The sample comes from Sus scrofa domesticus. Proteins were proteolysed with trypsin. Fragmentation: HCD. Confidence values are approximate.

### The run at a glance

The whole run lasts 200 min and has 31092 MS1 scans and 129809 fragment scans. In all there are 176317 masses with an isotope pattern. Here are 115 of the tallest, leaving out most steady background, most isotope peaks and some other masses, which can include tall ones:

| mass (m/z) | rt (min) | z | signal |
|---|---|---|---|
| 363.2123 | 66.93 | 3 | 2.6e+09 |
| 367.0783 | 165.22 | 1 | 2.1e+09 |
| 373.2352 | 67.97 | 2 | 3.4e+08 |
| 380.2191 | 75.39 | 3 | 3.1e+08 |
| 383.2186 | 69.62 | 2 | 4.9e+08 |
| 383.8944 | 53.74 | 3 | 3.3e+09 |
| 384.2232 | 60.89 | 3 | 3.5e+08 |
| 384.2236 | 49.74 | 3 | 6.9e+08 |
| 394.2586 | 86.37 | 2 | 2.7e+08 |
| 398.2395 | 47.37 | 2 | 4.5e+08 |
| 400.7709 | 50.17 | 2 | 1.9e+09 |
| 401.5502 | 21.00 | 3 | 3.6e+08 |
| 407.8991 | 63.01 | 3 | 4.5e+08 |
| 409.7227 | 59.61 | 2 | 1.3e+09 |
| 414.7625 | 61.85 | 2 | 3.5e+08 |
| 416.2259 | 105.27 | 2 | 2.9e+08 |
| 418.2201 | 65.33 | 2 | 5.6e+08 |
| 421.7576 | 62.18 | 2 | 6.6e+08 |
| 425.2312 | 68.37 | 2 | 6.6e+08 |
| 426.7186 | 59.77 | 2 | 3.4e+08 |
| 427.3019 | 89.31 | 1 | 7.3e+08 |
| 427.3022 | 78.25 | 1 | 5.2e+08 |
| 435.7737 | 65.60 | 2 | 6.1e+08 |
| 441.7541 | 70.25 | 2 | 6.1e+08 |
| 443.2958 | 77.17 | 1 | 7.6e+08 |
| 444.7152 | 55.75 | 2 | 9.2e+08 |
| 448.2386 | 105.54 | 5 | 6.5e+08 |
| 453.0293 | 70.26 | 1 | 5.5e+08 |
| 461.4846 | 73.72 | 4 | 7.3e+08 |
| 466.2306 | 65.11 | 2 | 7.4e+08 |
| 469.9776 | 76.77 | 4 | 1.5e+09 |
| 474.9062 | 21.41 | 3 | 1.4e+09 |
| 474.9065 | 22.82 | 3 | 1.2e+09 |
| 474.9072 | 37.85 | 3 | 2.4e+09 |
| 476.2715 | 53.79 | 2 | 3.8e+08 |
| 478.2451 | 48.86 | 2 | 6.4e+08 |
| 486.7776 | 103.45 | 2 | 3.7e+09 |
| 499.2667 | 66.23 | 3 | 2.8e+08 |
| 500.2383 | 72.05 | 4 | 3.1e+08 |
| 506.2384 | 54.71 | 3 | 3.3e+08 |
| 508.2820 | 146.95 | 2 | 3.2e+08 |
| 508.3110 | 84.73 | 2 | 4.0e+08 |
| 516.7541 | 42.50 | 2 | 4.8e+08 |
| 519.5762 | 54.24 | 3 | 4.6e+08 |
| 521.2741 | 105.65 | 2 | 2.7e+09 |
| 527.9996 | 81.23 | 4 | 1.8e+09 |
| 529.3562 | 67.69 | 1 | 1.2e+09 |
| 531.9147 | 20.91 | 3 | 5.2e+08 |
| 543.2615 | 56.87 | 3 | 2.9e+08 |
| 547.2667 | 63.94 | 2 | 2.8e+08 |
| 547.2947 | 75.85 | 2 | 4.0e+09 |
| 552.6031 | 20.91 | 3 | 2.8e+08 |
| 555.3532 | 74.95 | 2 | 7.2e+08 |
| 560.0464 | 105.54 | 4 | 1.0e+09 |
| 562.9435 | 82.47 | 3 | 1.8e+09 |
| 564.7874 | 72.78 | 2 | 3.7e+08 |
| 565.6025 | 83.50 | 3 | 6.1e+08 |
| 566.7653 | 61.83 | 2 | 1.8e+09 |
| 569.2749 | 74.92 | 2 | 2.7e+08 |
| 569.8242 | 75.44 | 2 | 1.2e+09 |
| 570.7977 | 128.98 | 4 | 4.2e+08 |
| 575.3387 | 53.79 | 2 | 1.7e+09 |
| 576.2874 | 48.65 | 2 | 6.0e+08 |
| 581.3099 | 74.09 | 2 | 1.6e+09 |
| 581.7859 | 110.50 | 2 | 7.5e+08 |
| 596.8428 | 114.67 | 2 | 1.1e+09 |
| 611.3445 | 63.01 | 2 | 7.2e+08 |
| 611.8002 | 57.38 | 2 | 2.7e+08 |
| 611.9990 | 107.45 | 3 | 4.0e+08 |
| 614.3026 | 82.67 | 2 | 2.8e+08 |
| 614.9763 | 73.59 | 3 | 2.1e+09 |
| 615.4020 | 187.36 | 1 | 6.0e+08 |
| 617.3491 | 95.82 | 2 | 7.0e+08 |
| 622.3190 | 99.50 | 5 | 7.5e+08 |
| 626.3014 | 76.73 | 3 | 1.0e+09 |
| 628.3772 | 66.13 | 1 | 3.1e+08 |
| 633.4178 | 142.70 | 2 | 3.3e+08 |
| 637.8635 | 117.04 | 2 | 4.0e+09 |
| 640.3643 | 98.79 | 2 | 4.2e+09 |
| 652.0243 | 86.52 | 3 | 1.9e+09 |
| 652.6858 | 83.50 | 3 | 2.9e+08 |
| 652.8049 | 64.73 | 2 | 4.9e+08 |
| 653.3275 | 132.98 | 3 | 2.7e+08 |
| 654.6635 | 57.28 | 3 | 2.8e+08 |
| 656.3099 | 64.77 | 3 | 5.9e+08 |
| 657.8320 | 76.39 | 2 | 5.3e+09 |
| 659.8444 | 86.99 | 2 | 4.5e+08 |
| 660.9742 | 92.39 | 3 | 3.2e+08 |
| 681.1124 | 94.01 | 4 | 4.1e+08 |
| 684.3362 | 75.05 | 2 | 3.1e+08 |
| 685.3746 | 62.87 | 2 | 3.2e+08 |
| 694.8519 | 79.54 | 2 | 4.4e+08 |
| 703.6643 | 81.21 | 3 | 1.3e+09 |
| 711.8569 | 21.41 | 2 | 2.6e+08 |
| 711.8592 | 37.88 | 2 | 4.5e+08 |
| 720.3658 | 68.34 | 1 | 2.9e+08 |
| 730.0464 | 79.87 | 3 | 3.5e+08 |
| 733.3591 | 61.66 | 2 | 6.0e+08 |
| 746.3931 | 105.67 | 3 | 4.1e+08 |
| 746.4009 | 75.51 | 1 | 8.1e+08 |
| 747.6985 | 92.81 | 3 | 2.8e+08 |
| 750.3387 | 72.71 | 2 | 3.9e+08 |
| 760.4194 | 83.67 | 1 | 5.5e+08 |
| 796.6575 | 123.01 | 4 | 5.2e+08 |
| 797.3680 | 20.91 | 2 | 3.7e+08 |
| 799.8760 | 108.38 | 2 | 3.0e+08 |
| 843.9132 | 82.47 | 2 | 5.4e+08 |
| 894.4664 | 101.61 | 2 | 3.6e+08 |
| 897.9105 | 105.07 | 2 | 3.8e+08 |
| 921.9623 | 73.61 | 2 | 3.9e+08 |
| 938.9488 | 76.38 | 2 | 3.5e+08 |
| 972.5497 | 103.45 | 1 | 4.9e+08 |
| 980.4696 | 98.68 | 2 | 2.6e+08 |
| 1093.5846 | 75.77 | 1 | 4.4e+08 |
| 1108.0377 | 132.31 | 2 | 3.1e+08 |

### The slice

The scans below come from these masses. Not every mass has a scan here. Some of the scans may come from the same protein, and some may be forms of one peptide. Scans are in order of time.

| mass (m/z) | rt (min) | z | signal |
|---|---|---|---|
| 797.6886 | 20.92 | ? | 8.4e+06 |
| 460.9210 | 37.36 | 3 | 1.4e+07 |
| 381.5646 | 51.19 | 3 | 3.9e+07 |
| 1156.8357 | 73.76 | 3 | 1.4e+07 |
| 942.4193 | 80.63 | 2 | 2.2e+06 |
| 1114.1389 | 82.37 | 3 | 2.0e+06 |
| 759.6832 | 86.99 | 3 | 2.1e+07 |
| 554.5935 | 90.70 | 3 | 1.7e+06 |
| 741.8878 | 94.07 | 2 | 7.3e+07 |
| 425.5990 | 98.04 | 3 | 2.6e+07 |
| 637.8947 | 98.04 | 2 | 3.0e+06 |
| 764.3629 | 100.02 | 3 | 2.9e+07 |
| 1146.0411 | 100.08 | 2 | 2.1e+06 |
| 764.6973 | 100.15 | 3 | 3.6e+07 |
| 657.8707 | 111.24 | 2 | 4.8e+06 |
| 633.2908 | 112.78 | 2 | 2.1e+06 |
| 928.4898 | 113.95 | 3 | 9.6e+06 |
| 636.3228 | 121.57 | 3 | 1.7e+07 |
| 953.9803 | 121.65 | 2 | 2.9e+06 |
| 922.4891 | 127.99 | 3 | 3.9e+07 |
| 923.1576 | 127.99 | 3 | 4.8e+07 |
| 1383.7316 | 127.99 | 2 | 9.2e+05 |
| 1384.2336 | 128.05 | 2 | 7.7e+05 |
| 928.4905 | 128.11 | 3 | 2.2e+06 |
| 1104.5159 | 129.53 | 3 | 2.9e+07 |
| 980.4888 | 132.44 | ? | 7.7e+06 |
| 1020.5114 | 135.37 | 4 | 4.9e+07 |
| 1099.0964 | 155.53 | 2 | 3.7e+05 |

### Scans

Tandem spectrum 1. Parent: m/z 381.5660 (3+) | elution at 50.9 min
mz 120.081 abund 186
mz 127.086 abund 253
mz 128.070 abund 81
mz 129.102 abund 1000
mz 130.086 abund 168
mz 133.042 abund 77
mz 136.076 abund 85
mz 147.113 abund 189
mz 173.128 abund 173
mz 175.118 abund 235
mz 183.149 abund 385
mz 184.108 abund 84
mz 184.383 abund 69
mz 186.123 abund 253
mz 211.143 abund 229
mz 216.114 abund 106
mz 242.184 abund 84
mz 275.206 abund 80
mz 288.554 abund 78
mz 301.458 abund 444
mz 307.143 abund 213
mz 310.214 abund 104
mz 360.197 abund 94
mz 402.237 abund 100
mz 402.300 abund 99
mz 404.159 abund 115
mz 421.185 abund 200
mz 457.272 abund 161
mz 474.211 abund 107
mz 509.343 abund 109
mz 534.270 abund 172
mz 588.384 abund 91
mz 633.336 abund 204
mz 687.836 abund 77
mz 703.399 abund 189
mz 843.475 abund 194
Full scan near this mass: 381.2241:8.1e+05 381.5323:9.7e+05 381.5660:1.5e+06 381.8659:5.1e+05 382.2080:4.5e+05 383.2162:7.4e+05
Putative peptide: IGKPLVLNC(+57.02)K via the M+1 peak [0.99]
Marked peaks: y1-H2O 129.102; y2 307.143; y5 633.336; y3 421.185; y7 843.475; y1 147.113; y4 534.270; y1-NH3 130.086; y3-NH3 404.159; b5 509.343; internal PLV 310.214; Imm-C(cam) 133.042

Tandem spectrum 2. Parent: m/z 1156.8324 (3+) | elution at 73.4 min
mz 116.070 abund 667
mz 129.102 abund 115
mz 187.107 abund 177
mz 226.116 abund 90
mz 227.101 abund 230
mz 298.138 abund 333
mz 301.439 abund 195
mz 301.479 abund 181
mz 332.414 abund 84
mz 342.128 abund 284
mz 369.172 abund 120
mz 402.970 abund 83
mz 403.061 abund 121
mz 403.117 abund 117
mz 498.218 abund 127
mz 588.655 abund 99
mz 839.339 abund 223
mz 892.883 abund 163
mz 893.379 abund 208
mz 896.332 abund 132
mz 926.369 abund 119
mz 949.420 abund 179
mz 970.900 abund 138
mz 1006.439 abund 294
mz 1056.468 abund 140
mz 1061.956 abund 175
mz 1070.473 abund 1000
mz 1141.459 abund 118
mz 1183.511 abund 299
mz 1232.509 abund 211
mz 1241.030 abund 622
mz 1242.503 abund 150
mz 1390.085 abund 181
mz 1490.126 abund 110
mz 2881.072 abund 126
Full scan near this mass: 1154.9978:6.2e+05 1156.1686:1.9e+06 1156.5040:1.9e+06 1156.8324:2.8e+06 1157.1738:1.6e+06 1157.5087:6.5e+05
Putative peptide: KAPENQEEDEEERAELNQPEDPEAAESSAGAP via the M+2 peak [0.85]
Marked peaks: b18++ 1070.473; y1 116.070; b21++ 1241.030; internal APE 298.138; b20++ 1183.511; b17++ 1006.439; internal PED 342.128; internal PE 227.101; b21-NH3++ 1232.509; b15++ isotope 893.379; b16++ 949.420; y2 187.107; b18-NH3++ 1061.956; b15++ 892.883; internal PEAAE 498.218; y3-H2O 226.116

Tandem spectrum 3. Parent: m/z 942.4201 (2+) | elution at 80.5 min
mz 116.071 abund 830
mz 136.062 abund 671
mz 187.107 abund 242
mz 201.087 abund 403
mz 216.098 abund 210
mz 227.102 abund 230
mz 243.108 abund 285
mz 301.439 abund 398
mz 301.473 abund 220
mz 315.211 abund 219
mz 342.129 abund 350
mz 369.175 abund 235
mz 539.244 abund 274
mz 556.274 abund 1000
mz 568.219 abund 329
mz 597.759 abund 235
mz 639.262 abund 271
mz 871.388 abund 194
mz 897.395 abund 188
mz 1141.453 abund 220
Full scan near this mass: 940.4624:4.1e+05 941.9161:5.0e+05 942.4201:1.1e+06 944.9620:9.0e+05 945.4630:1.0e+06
Putative peptide: AELNQPEDPEAAESSAGAP via the M+1 peak [0.90]
Marked peaks: b5 556.274; y1 116.071; b2 201.087; internal PED 342.129; internal NQ 243.108; b5-NH3 539.244; internal PEDPEA 639.262; y2 187.107; internal PEAA 369.175; internal PE 227.102; internal SAG 216.098; b8 897.395

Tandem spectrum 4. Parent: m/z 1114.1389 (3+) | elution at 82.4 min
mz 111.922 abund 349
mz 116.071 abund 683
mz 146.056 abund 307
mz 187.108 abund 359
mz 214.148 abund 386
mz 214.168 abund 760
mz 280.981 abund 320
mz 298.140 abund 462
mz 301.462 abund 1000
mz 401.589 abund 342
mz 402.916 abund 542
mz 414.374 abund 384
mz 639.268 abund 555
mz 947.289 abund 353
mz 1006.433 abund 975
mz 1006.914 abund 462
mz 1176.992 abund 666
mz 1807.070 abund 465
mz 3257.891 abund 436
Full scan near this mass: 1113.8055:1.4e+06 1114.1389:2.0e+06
Putative peptide: APENQEEDEEERAELNQPEDPEAAESSAGAP via the M+2 peak [0.55]
Marked peaks: b17++ 1006.433; y1 116.071; b20++ 1176.992; internal PEDPEA 639.268; b3 298.140; y2 187.108

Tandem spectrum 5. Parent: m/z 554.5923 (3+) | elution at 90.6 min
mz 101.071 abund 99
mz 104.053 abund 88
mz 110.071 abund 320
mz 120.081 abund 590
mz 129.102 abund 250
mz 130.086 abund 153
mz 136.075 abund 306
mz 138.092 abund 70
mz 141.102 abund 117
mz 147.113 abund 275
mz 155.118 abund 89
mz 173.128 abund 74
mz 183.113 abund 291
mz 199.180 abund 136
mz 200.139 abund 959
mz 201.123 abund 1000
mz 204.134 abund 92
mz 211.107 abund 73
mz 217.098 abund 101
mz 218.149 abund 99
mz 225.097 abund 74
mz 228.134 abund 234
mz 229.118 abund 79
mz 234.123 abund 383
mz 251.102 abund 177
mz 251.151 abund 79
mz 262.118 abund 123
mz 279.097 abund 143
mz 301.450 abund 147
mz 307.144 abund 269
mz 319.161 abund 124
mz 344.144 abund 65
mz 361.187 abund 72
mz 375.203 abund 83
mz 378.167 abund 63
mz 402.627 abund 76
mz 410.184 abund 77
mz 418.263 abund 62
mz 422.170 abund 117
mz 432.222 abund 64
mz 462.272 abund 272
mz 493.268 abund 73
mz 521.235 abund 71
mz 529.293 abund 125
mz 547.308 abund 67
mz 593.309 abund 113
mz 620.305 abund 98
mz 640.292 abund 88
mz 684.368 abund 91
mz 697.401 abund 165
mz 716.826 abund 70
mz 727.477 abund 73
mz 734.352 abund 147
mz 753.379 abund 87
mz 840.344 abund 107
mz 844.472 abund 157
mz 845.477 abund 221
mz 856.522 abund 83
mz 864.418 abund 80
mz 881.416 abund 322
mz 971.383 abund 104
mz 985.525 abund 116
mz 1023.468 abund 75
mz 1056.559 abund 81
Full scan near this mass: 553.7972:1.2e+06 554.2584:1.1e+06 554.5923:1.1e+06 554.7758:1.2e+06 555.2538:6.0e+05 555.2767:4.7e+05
Putative peptide: DLGQSHSDLDMPFAK via the M+1 peak [0.99]
Marked peaks: a2 201.123; y2-H2O 200.139; Imm-F 120.081; Imm-H 110.071; y3++ 183.113; y1 147.113; y4 462.272; y1-H2O 129.102; y1-NH3 130.086; y5 593.309; b8 840.344; Imm-Q 101.071; y2 218.149; Imm-M 104.053; b2 229.118; y9 1023.468; b2-H2O 211.107; y13++ 716.826; internal DLD 344.144

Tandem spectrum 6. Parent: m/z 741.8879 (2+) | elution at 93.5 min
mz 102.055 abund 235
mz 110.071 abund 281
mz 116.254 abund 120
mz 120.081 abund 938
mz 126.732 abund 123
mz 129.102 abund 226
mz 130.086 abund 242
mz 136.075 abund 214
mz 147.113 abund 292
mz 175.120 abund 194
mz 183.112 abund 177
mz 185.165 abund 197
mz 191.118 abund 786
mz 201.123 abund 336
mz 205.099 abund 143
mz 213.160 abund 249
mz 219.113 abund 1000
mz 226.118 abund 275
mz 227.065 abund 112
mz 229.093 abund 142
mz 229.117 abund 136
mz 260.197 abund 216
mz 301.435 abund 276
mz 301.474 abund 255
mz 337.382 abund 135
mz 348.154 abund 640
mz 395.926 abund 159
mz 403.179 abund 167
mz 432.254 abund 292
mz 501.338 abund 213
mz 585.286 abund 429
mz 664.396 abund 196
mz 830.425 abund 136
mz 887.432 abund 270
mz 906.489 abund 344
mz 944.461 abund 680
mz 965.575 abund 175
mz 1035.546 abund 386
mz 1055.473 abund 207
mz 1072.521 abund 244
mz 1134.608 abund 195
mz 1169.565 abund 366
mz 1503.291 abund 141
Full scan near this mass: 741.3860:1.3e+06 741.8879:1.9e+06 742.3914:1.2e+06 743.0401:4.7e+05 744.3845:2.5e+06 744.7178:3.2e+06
Putative peptide: VLTPQGGPWDSVAR [0.99]
Marked peaks: y9 944.461; y11++ 585.286; y11 1169.565; y4 432.254; y8 887.432; b2 213.160; y10 1072.521; y10-NH3 1055.473; a2 185.165; y1 175.120; y7 830.425

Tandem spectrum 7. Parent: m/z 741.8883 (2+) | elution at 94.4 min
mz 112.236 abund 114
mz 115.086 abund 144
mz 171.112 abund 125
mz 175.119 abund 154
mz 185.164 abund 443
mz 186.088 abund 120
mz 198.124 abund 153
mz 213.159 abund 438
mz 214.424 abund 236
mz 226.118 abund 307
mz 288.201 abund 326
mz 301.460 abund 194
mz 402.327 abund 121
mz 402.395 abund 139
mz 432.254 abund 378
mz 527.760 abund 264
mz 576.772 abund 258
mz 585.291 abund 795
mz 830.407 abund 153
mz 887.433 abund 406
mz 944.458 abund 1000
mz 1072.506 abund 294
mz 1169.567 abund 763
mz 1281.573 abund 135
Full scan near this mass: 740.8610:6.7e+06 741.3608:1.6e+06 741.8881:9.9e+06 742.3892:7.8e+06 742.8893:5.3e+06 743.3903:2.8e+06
Same precursor as scan 6. Shared peaks include that scan's y1, y4, y7, y8, y9, y10, y11 and y11++.
Putative peptide: VLTPQGGPWDSVAR [0.99]
Marked peaks: y9 944.458; y11++ 585.291; y11 1169.567; a2 185.164; b2 213.159; y8 887.433; y4 432.254; internal PQ 226.118; y10 1072.506; y10-H2O++ 527.760; y11-NH3++ 576.772; y1 175.119; y7 830.407; internal PQ-CO 198.124; internal VA 171.112; internal QG 186.088

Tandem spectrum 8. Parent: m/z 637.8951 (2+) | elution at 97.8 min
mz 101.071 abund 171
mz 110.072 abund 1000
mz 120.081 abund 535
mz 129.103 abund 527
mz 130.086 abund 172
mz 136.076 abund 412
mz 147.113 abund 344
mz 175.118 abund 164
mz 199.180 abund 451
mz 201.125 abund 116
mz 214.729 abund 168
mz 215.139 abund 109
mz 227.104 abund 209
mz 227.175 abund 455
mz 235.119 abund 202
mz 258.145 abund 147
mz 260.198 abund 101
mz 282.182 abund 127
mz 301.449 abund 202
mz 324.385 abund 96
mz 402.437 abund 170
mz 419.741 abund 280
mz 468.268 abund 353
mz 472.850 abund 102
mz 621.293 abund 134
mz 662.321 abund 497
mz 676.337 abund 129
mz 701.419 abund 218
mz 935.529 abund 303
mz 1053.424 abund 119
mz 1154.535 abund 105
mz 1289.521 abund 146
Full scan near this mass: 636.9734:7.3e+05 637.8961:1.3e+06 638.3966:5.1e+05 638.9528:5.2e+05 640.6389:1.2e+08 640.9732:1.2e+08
Putative peptide: LILPHVDVQLK [0.95]
Marked peaks: Imm-H 110.072; y1-H2O 129.103; b2 227.175; a2 199.180; y8++ 468.268; y1 147.113; y8 935.529; y7++ 419.741; y6 701.419; internal PH 235.119; y1-NH3 130.086; Imm-Q 101.071; internal PHVDVQ 676.337; y2 260.198

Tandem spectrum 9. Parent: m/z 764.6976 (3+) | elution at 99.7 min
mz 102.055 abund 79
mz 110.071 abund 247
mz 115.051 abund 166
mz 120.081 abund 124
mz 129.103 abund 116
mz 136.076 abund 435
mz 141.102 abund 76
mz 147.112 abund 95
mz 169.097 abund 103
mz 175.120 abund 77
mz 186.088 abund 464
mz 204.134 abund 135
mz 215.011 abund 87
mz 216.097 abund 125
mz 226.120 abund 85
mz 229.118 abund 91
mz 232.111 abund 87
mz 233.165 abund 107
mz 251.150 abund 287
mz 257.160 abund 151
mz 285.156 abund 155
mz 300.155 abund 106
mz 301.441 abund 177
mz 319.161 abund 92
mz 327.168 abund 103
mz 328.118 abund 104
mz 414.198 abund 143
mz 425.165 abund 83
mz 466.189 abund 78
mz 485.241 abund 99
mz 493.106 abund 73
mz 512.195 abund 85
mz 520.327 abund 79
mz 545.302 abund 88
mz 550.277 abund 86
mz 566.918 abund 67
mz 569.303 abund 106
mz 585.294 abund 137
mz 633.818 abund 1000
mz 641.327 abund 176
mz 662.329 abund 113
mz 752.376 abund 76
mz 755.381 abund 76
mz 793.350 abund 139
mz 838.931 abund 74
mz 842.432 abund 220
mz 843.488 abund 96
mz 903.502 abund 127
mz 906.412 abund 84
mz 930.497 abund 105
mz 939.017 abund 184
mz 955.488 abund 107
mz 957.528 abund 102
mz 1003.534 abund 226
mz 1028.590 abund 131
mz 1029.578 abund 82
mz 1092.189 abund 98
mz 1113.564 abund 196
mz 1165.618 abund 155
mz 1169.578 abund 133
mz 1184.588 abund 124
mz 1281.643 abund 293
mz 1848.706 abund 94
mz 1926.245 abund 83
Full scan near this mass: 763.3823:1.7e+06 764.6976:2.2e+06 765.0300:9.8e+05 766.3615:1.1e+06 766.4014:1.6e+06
Putative peptide: VGTC(+57.02)VSEGGYPAGTLSWHLDGK via the M+1 peak [0.90]
Marked peaks: Imm-Y 136.076; y12 1281.643; Imm-H 110.071; y7 842.432; y10 1113.564; y12++ 641.327; y5++ 285.156; y2 204.134; y11 1184.588; a2 129.103; y8 955.488; y5 569.303; internal PAGT 327.168; y1 147.112; y3 319.161; Imm-E 102.055; y6 755.381

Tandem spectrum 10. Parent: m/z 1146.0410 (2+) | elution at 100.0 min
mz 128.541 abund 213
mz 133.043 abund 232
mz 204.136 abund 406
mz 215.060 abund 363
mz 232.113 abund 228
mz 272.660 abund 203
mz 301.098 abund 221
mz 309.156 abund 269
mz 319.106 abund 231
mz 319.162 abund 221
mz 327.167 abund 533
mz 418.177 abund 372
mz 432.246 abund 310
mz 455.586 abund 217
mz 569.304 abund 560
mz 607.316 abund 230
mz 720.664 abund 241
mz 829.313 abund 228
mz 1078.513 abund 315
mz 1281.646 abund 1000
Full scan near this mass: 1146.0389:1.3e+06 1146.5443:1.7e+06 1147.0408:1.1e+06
Putative peptide: VGTC(+57.02)VSEGGYPAGTLSWHLDGK [0.90]
Marked peaks: y12 1281.646; y5 569.304; internal PAGT 327.167; y2 204.136; b4 418.177; y4 432.246; Imm-C(cam) 133.043; internal GTC(+57.02) 319.106; internal GTC(+57.02)-H2O 301.098; y3 319.162

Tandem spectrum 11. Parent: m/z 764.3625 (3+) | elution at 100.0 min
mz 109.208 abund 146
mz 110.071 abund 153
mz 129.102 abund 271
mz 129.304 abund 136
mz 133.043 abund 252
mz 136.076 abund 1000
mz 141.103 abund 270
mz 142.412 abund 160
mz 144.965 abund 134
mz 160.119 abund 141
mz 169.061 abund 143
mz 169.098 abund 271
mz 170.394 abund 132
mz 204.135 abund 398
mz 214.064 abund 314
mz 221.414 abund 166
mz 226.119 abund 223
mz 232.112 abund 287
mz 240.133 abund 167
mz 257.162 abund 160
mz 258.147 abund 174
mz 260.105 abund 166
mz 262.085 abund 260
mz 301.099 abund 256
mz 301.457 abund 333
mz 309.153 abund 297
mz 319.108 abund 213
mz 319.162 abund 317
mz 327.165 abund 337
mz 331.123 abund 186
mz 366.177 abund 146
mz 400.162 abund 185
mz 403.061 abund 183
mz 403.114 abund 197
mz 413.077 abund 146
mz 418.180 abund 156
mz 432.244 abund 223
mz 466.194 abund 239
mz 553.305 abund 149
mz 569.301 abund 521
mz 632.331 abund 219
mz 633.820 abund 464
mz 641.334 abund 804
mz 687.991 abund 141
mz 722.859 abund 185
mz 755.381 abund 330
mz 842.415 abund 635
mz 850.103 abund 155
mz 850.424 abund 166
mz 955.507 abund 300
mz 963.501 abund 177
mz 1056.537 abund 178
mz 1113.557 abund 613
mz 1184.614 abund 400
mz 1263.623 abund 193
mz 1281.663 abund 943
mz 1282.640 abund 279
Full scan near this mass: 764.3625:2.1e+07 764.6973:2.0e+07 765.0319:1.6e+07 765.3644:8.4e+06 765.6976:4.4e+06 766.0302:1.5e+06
The same neutral mass as scan 10, in a different charge state and at about the same time. Recurring here: that scan's b4, y2, y3, y4, y5 and y12.
Putative peptide: VGTC(+57.02)VSEGGYPAGTLSWHLDGK [0.99]
Marked peaks: Imm-Y 136.076; y12 1281.663; y12++ 641.334; y7 842.415; y10 1113.557; y5 569.301; y11 1184.614; y2 204.135; internal PAGT 327.165; y6 755.381; y3 319.162; y8 955.507; internal C(+57.02)V-CO 232.112; a2 129.102; internal PA 169.098; internal PA-CO 141.103; internal TC(+57.02) 262.085; internal GTC(+57.02)-H2O 301.099; Imm-C(cam) 133.043; y4 432.244; internal PAG 226.119; y12-H2O++ 632.331; internal GTC(+57.02) 319.108; internal SEGG 331.123; y13++ 722.859; b4-H2O 400.162; y9 1056.537; b3 258.147; b3-H2O 240.133; internal C(+57.02)V 260.105; b4 418.180; Imm-H 110.071; internal HLD 366.177

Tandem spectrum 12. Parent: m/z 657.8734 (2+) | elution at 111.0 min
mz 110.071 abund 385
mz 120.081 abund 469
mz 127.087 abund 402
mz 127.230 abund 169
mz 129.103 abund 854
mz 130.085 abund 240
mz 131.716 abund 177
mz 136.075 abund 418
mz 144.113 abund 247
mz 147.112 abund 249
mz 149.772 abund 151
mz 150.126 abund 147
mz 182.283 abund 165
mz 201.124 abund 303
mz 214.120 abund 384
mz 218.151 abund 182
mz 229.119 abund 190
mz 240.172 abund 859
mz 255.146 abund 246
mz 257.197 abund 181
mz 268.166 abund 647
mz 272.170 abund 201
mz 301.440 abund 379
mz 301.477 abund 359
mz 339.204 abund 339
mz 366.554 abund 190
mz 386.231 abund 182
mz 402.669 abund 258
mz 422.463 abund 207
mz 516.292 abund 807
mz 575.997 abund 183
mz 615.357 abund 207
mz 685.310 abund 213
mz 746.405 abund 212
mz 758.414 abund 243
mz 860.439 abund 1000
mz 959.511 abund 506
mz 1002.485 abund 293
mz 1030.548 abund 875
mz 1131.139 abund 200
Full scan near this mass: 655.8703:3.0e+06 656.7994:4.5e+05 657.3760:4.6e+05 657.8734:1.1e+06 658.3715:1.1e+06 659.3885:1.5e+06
Putative peptide: KRAVNMVPFPR [0.99]
Marked peaks: y7 860.439; y9 1030.548; y4 516.292; y8 959.511; Imm-F 120.081; y2-NH3 255.146; y6 746.405; y5 615.357; y2 272.170

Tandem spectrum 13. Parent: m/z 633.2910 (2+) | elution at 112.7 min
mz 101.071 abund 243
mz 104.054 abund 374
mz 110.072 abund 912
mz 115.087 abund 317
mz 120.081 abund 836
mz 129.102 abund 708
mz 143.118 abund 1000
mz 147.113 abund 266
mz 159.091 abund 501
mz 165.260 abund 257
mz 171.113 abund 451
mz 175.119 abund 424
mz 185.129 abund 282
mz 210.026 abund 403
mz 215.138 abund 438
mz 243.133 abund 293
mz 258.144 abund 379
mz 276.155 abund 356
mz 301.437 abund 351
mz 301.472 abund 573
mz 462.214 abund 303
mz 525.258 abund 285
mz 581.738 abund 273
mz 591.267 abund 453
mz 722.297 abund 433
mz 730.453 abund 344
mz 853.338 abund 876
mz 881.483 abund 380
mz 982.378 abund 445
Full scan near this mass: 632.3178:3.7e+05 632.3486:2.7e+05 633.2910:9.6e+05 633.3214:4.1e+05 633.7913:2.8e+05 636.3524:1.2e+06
Putative peptide: GLLEMMEADEK [0.99]
Marked peaks: a2 143.118; y7 853.338; y1-H2O 129.102; y5 591.267; b2 171.113; y8 982.378; internal LE-CO 215.138; y6 722.297; y2-H2O 258.144; Imm-M 104.054; y2 276.155; y4 462.214; internal LE 243.133; y1 147.113

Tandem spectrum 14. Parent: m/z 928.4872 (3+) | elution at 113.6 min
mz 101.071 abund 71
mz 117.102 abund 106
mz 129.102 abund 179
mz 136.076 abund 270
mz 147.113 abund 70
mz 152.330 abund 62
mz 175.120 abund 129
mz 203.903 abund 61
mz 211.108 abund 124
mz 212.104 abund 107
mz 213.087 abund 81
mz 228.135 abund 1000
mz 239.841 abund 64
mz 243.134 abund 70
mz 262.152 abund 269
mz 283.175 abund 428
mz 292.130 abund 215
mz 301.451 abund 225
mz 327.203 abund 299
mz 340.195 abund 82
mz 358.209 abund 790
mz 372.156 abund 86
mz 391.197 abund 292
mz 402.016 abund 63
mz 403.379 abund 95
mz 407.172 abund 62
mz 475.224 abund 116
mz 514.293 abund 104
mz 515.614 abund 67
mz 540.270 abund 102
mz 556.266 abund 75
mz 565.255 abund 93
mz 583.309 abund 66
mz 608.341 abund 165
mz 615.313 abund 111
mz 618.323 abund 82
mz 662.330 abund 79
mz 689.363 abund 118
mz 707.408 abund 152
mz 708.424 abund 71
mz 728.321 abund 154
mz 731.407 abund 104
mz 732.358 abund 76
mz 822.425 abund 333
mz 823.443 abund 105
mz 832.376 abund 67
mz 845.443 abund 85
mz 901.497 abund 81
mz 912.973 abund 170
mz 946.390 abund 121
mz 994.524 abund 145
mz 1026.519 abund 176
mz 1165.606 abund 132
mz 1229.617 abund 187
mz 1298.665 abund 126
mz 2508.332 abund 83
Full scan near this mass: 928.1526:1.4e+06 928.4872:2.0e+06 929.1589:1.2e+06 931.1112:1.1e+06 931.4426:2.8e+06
Putative peptide: VQVYQIPGKPDIVDPASELM(+15.99)AGVPNK via the M+2 peak [0.90]
Marked peaks: b2 228.135; y3 358.209; internal PGK 283.175; b3 327.203; internal QVY 391.197; Imm-Y 136.076; y12 1229.617; y1-H2O 129.102; internal PGKPDI 608.341; b2-NH3 211.108; y12++ 615.313; y5 514.293; b6 731.407; y8 845.443; y3-H2O 340.195; b5 618.323; y7 732.358; Imm-Q 101.071; y1 147.113; y12-CH4SO++ 583.309

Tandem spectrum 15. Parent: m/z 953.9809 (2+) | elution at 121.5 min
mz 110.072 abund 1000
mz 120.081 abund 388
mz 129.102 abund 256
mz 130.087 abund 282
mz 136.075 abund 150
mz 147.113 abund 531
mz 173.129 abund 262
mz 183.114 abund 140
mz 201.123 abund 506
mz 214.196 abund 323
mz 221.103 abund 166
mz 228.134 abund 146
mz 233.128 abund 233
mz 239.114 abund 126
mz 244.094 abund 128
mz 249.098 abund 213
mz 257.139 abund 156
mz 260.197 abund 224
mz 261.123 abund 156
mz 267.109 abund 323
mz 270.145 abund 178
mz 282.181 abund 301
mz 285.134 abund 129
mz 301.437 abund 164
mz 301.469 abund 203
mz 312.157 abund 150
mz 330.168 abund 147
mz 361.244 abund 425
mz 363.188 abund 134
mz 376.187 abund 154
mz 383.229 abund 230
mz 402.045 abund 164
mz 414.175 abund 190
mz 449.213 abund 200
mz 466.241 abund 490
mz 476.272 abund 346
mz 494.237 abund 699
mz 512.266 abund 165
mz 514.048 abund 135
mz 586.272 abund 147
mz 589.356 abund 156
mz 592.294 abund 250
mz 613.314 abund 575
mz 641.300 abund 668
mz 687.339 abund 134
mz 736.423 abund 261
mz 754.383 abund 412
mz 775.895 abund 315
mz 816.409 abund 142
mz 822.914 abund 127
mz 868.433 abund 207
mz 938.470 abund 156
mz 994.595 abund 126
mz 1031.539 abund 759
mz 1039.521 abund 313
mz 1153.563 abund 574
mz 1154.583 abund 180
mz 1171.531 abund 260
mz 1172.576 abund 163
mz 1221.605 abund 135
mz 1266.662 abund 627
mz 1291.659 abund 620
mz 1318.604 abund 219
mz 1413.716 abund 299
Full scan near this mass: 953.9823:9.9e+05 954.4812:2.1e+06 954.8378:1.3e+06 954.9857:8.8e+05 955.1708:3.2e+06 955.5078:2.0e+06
Putative peptide: LNEHFLNTSDFLDTIK [0.99]
Marked peaks: Imm-H 110.072; b4 494.237; b5 641.300; y11 1266.662; y10 1153.563; y1 147.113; a4 466.241; y3 361.244; b6 754.383; Imm-F 120.081; y4 476.272; internal EH 267.109; y13++ 775.895; y9 1039.521; y12 1413.716; y1-NH3 130.087; y6 736.423; b10 1171.531; y1-H2O 129.102; y2 260.197; b11 1318.604; internal EH-H2O 249.098; b7 868.433; internal EHF 414.175; y8 938.470; internal HF-CO 257.139; y5 589.356; internal DFL 376.187; internal LDT-H2O 312.157; b10++ 586.272; internal LDT 330.168; b2 228.134; internal HF 285.134; internal NE 244.094; internal EH-CO 239.114

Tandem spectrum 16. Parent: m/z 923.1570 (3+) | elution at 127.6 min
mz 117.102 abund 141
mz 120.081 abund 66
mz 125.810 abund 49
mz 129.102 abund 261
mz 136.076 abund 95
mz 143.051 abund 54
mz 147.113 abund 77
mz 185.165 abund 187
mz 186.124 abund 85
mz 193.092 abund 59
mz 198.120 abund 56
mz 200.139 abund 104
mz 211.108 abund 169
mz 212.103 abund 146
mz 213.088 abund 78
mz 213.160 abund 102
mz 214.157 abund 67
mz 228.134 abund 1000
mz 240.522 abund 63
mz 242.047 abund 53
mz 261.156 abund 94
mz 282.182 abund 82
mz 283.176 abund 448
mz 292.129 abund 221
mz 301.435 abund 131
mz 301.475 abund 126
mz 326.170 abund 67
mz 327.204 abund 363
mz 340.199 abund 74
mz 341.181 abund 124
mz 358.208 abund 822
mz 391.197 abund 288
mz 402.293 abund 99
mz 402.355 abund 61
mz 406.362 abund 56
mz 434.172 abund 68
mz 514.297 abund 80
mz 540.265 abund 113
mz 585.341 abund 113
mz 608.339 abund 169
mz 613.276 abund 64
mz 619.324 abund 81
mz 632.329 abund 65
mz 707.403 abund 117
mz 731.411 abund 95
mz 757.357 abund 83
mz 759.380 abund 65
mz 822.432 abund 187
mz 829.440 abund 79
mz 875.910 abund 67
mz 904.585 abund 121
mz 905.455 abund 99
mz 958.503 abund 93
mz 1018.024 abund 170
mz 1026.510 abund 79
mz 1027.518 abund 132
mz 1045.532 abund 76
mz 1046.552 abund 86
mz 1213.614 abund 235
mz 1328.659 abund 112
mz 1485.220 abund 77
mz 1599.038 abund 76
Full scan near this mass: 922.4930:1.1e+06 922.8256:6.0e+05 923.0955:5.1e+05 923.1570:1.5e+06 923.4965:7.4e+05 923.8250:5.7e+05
Putative peptide: VQVYQIPGKPDIVDPASELMAGVPNK via the M+2 peak [0.90]
Marked peaks: b2 228.134; y3 358.208; internal PGK 283.176; b3 327.204; internal QVY 391.197; y1-H2O 129.102; y12 1213.614; internal YQ 292.129; internal IV-CO 185.165; y20++ 1018.024; internal PGKPDI 608.339; b2-NH3 211.108; internal PN 212.103; y10-H2O 1027.518; y3-NH3 341.181; internal PDIVD 540.265; y6 585.341; y13 1328.659; a2 200.139; internal IV 213.160; b6 731.411; Imm-Y 136.076; y2 261.156; y9 958.503; internal GK 186.124; y5 514.297; internal PD 213.088; y1 147.113; y10 1045.532; y3-H2O 340.199; internal PDI 326.170

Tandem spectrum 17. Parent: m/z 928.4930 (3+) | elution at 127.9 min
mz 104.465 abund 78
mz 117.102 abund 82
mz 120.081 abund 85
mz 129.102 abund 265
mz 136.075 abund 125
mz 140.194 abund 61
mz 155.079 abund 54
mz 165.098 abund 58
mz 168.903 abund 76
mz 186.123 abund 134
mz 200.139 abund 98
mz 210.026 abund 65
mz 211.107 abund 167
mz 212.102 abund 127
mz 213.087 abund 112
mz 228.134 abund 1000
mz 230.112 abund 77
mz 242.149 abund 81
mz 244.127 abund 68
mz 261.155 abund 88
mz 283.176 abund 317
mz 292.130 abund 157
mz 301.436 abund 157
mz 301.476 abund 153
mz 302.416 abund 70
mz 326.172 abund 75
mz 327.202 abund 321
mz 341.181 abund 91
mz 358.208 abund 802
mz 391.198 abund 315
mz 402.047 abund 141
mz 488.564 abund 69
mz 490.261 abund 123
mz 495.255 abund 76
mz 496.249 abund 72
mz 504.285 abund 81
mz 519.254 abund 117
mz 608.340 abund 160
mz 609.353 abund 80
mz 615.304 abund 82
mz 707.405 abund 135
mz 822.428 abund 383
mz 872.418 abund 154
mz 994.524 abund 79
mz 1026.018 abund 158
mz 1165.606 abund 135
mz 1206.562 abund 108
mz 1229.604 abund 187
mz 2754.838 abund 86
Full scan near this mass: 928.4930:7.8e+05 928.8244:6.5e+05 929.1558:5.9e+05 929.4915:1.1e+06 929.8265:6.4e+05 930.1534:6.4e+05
Putative peptide: VQVYQIPGKPDIVDPASELM(+15.99)AGVPNK via the M+2 peak [0.70]; alternatively VQVYQIPGKPDIVDP(+15.99)ASELMAGVPNK via the M+2 peak [0.15]
Marked peaks (best match): b2 228.134; y3 358.208; b3 327.202; internal PGK 283.176; internal QVY 391.198; y1-H2O 129.102; y12 1229.604; b2-NH3 211.107; internal PGKPDI 608.340; y20++ 1026.018; internal GK 186.123; internal PN 212.102; Imm-Y 136.075; b4 490.261; internal QVYQ 519.254; internal PD 213.087; a2 200.139; y3-NH3 341.181; y2 261.155; y12++ 615.304; internal QI 242.149; internal PGKPD 495.255; internal PDI 326.172; y2-NH3 244.127; internal PG 155.079

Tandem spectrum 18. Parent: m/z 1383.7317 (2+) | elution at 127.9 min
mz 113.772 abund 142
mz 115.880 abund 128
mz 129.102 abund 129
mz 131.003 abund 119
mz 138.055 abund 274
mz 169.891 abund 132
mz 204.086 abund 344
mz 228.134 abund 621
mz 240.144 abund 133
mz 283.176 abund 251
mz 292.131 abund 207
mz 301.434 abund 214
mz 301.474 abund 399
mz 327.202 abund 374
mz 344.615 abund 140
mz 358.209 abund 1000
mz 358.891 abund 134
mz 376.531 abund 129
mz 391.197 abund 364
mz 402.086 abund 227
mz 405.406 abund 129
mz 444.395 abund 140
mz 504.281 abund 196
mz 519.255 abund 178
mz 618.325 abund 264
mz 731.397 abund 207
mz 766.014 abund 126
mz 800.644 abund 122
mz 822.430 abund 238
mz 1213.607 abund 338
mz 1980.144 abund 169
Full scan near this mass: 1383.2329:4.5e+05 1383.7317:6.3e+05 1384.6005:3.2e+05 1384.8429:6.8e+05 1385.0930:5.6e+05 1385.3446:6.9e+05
Putative peptide: VQVYQIPGKPDIVDPASELMAGVPNK via the M+1 peak [0.60]
Marked peaks: y3 358.209; b2 228.134; b3 327.202; internal QVY 391.197; y12 1213.607; b5 618.325; internal PGK 283.176; b6 731.397; internal VYQI 504.281; internal QVYQ 519.255; y1-H2O 129.102

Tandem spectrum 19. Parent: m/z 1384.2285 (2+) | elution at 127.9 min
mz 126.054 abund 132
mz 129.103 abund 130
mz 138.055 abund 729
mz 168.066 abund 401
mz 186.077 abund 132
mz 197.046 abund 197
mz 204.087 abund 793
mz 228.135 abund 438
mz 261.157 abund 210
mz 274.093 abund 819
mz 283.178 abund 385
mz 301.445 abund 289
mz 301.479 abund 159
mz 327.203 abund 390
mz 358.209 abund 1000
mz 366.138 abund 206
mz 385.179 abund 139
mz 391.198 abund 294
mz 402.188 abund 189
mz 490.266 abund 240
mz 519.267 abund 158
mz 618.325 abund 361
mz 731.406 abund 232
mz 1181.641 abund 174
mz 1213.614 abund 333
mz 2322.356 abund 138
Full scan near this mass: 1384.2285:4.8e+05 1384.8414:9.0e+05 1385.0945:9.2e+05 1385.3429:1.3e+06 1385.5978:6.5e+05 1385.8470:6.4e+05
Putative peptide: VQVYQIPGKPDIVDPASELMAGVPNK via the M+2 peak [0.90]
Marked peaks: y3 358.209; b2 228.135; b3 327.203; internal PGK 283.178; b5 618.325; y12 1213.614; internal QVY 391.198; b4 490.266; b6 731.406; y2 261.157; y1-H2O 129.103

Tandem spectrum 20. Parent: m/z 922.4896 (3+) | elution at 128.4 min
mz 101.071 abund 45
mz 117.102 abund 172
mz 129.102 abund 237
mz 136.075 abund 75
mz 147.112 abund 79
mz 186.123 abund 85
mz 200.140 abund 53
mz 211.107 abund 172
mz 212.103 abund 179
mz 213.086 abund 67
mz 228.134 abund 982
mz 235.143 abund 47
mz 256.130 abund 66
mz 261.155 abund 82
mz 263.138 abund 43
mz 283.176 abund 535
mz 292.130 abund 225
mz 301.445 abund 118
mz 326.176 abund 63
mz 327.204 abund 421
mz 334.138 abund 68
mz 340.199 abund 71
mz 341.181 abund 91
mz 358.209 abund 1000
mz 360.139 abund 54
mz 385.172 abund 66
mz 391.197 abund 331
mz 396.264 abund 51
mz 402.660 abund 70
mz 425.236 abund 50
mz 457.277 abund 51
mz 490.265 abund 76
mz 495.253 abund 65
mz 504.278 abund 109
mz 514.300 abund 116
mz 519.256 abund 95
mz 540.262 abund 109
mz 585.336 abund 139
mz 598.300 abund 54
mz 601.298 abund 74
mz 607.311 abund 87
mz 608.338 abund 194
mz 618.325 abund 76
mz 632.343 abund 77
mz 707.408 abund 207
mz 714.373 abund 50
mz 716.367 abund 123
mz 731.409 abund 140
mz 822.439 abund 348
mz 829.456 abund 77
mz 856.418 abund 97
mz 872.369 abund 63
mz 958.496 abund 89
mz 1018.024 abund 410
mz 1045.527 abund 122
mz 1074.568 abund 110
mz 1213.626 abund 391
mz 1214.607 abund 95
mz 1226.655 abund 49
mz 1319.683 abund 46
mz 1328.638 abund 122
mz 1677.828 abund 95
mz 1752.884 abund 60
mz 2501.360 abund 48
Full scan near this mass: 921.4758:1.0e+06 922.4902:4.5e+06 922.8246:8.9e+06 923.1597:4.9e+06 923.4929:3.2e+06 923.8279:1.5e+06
Putative peptide: VQVYQIPGKPDIVDPASELMAGVPNK [0.99]
Marked peaks: y3 358.209; b2 228.134; internal PGK 283.176; b3 327.204; y20++ 1018.024; y12 1213.626; internal QVY 391.197; y1-H2O 129.102; internal YQ 292.130; internal PGKPDI 608.338; internal PN 212.103; b2-NH3 211.107; b6 731.409; y6 585.336; y7 716.367; y10 1045.527; y13 1328.638; y5 514.300; y21++ 1074.568; internal PDIVD 540.262; internal VYQI 504.278; internal QVYQ 519.256; y3-NH3 341.181; y9 958.496; y12++ 607.311; internal GK 186.123; y2 261.155; y1 147.112; y8 829.456; b4 490.265; b5 618.325; Imm-Y 136.075; b5-NH3 601.298; y3-H2O 340.199; internal PD 213.086; internal PAS 256.130; internal PASE 385.172; internal PGKPD 495.253; y17 1752.884; y12-H2O++ 598.300; a2 200.140; y4 457.277; y14++ 714.373; internal PDIV 425.236; internal VY-CO 235.143; Imm-Q 101.071; internal VY 263.138

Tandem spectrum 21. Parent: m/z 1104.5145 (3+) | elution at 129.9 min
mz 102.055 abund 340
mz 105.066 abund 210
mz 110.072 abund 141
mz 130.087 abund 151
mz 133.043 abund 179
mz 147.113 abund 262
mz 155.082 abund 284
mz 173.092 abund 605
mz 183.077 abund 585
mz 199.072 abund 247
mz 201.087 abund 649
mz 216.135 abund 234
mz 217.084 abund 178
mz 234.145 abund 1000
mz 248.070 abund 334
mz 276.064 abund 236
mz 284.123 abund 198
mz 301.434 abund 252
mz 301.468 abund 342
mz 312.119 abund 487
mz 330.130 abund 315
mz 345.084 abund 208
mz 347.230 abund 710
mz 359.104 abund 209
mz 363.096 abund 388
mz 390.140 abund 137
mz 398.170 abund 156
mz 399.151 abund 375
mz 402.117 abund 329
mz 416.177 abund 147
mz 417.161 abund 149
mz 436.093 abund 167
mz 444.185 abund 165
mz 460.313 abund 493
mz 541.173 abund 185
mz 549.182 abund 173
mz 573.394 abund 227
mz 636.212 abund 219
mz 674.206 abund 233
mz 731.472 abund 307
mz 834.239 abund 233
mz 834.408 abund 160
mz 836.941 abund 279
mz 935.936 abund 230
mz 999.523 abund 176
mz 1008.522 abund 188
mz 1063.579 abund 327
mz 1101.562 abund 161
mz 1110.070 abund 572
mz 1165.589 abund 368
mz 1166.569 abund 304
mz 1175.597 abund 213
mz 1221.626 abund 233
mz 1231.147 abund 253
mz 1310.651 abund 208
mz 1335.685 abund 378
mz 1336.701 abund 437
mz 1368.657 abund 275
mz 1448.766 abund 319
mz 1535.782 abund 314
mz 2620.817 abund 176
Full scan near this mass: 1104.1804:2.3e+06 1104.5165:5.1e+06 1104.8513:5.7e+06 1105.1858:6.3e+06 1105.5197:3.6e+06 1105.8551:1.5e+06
Putative peptide: EAESC(+57.02)DC(+57.02)LQGFQLTHSLGGGTGSGMGTLLISK [0.99]
Marked peaks: y2 234.145; y3 347.230; b2 201.087; a2 173.092; b2-H2O 183.077; y23++ 1110.070; y4 460.313; b3-H2O 312.119; internal SC(+57.02)D 363.096; y15 1335.685; b4-H2O 399.151; y24-NH3++ 1165.589; a1 102.055; internal SC(+57.02) 248.070; y11 1063.579; y16 1448.766; b3 330.130; y17 1535.782; y7 731.472; y18++ 836.941; y1 147.113; internal ES-H2O 199.072; internal C(+57.02)D 276.064; y2-H2O 216.135; b6-H2O 674.206; y25-H2O++ 1221.626; b7-H2O 834.239; y5 573.394; internal SC(+57.02)D-H2O 345.084; y26++ 1310.651; Imm-C(cam) 133.043; internal ES 217.084; y21-NH3++ 999.523; internal C(+57.02)DC(+57.02)L 549.182; internal C(+57.02)DC(+57.02) 436.093; y23-NH3++ 1101.562; y1-NH3 130.087; b4 417.161; Imm-H 110.072

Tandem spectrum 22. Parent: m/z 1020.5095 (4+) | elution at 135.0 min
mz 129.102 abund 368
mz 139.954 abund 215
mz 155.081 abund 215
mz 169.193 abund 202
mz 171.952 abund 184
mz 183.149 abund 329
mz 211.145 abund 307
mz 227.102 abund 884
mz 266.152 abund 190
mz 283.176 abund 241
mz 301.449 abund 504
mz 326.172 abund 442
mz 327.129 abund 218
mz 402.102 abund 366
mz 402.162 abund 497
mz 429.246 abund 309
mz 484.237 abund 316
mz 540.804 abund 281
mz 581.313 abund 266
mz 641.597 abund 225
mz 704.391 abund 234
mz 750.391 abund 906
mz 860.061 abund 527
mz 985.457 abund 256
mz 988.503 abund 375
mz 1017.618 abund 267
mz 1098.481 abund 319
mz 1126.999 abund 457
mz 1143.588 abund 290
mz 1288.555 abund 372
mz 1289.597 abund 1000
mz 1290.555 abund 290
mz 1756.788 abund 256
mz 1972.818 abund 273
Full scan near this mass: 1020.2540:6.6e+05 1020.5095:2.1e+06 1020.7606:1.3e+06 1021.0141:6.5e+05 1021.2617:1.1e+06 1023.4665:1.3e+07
Putative peptide: DGTPLPLSPSPVLLLPEVGPEDQGTYSC(+57.02)VATHPSHGPQK via the M+1 peak [0.60]
Marked peaks: y24++ 1289.597; y7 750.391; y24+++ 860.061; internal DQGT 402.162; y21++ 1126.999; internal PEV 326.172; y9 988.503; y1-H2O 129.102; y20++ 1098.481; b5 484.237; y4 429.246; b12-H2O 1143.588; y18++ 985.457

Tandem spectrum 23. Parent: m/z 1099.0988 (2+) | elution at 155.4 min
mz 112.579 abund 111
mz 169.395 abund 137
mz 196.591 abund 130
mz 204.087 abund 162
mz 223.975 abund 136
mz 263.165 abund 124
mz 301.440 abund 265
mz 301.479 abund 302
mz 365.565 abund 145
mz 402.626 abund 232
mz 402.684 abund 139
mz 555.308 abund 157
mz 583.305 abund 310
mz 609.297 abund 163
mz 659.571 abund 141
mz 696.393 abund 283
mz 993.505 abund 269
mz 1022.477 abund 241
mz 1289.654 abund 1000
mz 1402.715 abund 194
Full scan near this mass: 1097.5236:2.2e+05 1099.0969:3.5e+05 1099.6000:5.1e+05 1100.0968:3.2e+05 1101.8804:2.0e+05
Putative peptide: VLPN(+0.98)GSLLLPAVGIQDEGTFR [0.50]; alternatively VLPNGSLLLPAVGIQDEGTFR via the M+1 peak [0.05]
Marked peaks (best match): y12 1289.654; internal PN(+0.98)GSLL 583.305; y9 1022.477; y13 1402.715; y5 609.297

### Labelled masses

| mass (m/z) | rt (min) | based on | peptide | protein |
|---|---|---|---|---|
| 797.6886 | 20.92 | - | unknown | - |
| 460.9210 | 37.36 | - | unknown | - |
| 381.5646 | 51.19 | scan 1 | IGKPLVLNC(+57.02)K via the M+1 peak | AGER |
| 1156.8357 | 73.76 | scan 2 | KAPENQEEDEEERAELNQPEDPEAAESSAGAP via the M+2 peak | AGER |
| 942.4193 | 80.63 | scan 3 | AELNQPEDPEAAESSAGAP via the M+1 peak | AGER |
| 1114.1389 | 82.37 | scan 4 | APENQEEDEEERAELNQPEDPEAAESSAGAP via the M+2 peak (uncertain) | AGER, if the peptide is right |
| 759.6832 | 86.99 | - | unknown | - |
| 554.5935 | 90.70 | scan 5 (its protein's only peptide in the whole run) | DLGQSHSDLDMPFAK via the M+1 peak | PPFIBP1 (rests on one peptide) |
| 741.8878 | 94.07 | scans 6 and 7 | VLTPQGGPWDSVAR | AGER |
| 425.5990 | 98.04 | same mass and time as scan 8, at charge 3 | LILPHVDVQLK | IDH2 |
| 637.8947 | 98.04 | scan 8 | LILPHVDVQLK | IDH2 |
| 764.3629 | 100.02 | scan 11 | VGTC(+57.02)VSEGGYPAGTLSWHLDGK | AGER |
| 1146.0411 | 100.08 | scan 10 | VGTC(+57.02)VSEGGYPAGTLSWHLDGK | AGER |
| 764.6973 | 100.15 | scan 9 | VGTC(+57.02)VSEGGYPAGTLSWHLDGK via the M+1 peak | AGER |
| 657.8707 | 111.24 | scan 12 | KRAVNMVPFPR | a variant or close relative of TUBB |
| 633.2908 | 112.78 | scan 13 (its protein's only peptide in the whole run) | GLLEMMEADEK | PPFIBP1 (rests on one peptide) |
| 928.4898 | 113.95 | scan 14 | VQVYQIPGKPDIVDPASELM(+15.99)AGVPNK via the M+2 peak | AGER |
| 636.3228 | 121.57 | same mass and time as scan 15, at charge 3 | LNEHFLNTSDFLDTIK | IDH2 |
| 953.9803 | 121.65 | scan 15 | LNEHFLNTSDFLDTIK | IDH2 |
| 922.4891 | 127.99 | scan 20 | VQVYQIPGKPDIVDPASELMAGVPNK | AGER |
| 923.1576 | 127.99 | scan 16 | VQVYQIPGKPDIVDPASELMAGVPNK via the M+2 peak | AGER |
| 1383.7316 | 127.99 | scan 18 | VQVYQIPGKPDIVDPASELMAGVPNK via the M+1 peak (uncertain) | AGER, if the peptide is right |
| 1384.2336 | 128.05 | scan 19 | VQVYQIPGKPDIVDPASELMAGVPNK via the M+2 peak | AGER |
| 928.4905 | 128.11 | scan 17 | VQVYQIPGKPDIVDPASELM(+15.99)AGVPNK via the M+2 peak (site uncertain) | AGER |
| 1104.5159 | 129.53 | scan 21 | EAESC(+57.02)DC(+57.02)LQGFQLTHSLGGGTGSGMGTLLISK | TUBB |
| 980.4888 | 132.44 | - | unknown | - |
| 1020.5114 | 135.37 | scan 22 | DGTPLPLSPSPVLLLPEVGPEDQGTYSC(+57.02)VATHPSHGPQK via the M+1 peak (uncertain) | AGER, if the peptide is right |
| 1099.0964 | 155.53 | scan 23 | VLPN(+0.98)GSLLLPAVGIQDEGTFR (uncertain) | AGER, if the peptide is right |

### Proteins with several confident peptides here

- Scans 1, 2, 3, 6, 7, 9, 10, 11, 14, 16, 17, 19 and 20: 6 peptides of Advanced glycosylation end product-specific receptor (AGER, F6PXJ4). These scans cover residues 113-122, 146-159, 197-244 and 456-487 of its 487 residues. Scans 4, 18, 22 and 23 may belong here too.
- Scans 5 and 13: 2 peptides of PPFIA binding protein 1 (PPFIBP1, A0A8D0TJL7). These scans cover residues 126-136 and 673-687 of its 1052 residues.
- Scans 8 and 15: 2 peptides of Isocitrate dehydrogenase [NADP], mitochondrial (IDH2, P33198). These scans cover residues 39-49 and 396-411 of its 421 residues.
- Scans 12 and 21: 2 peptides of Tubulin beta chain (TUBB, Q767L7) or of its close relatives.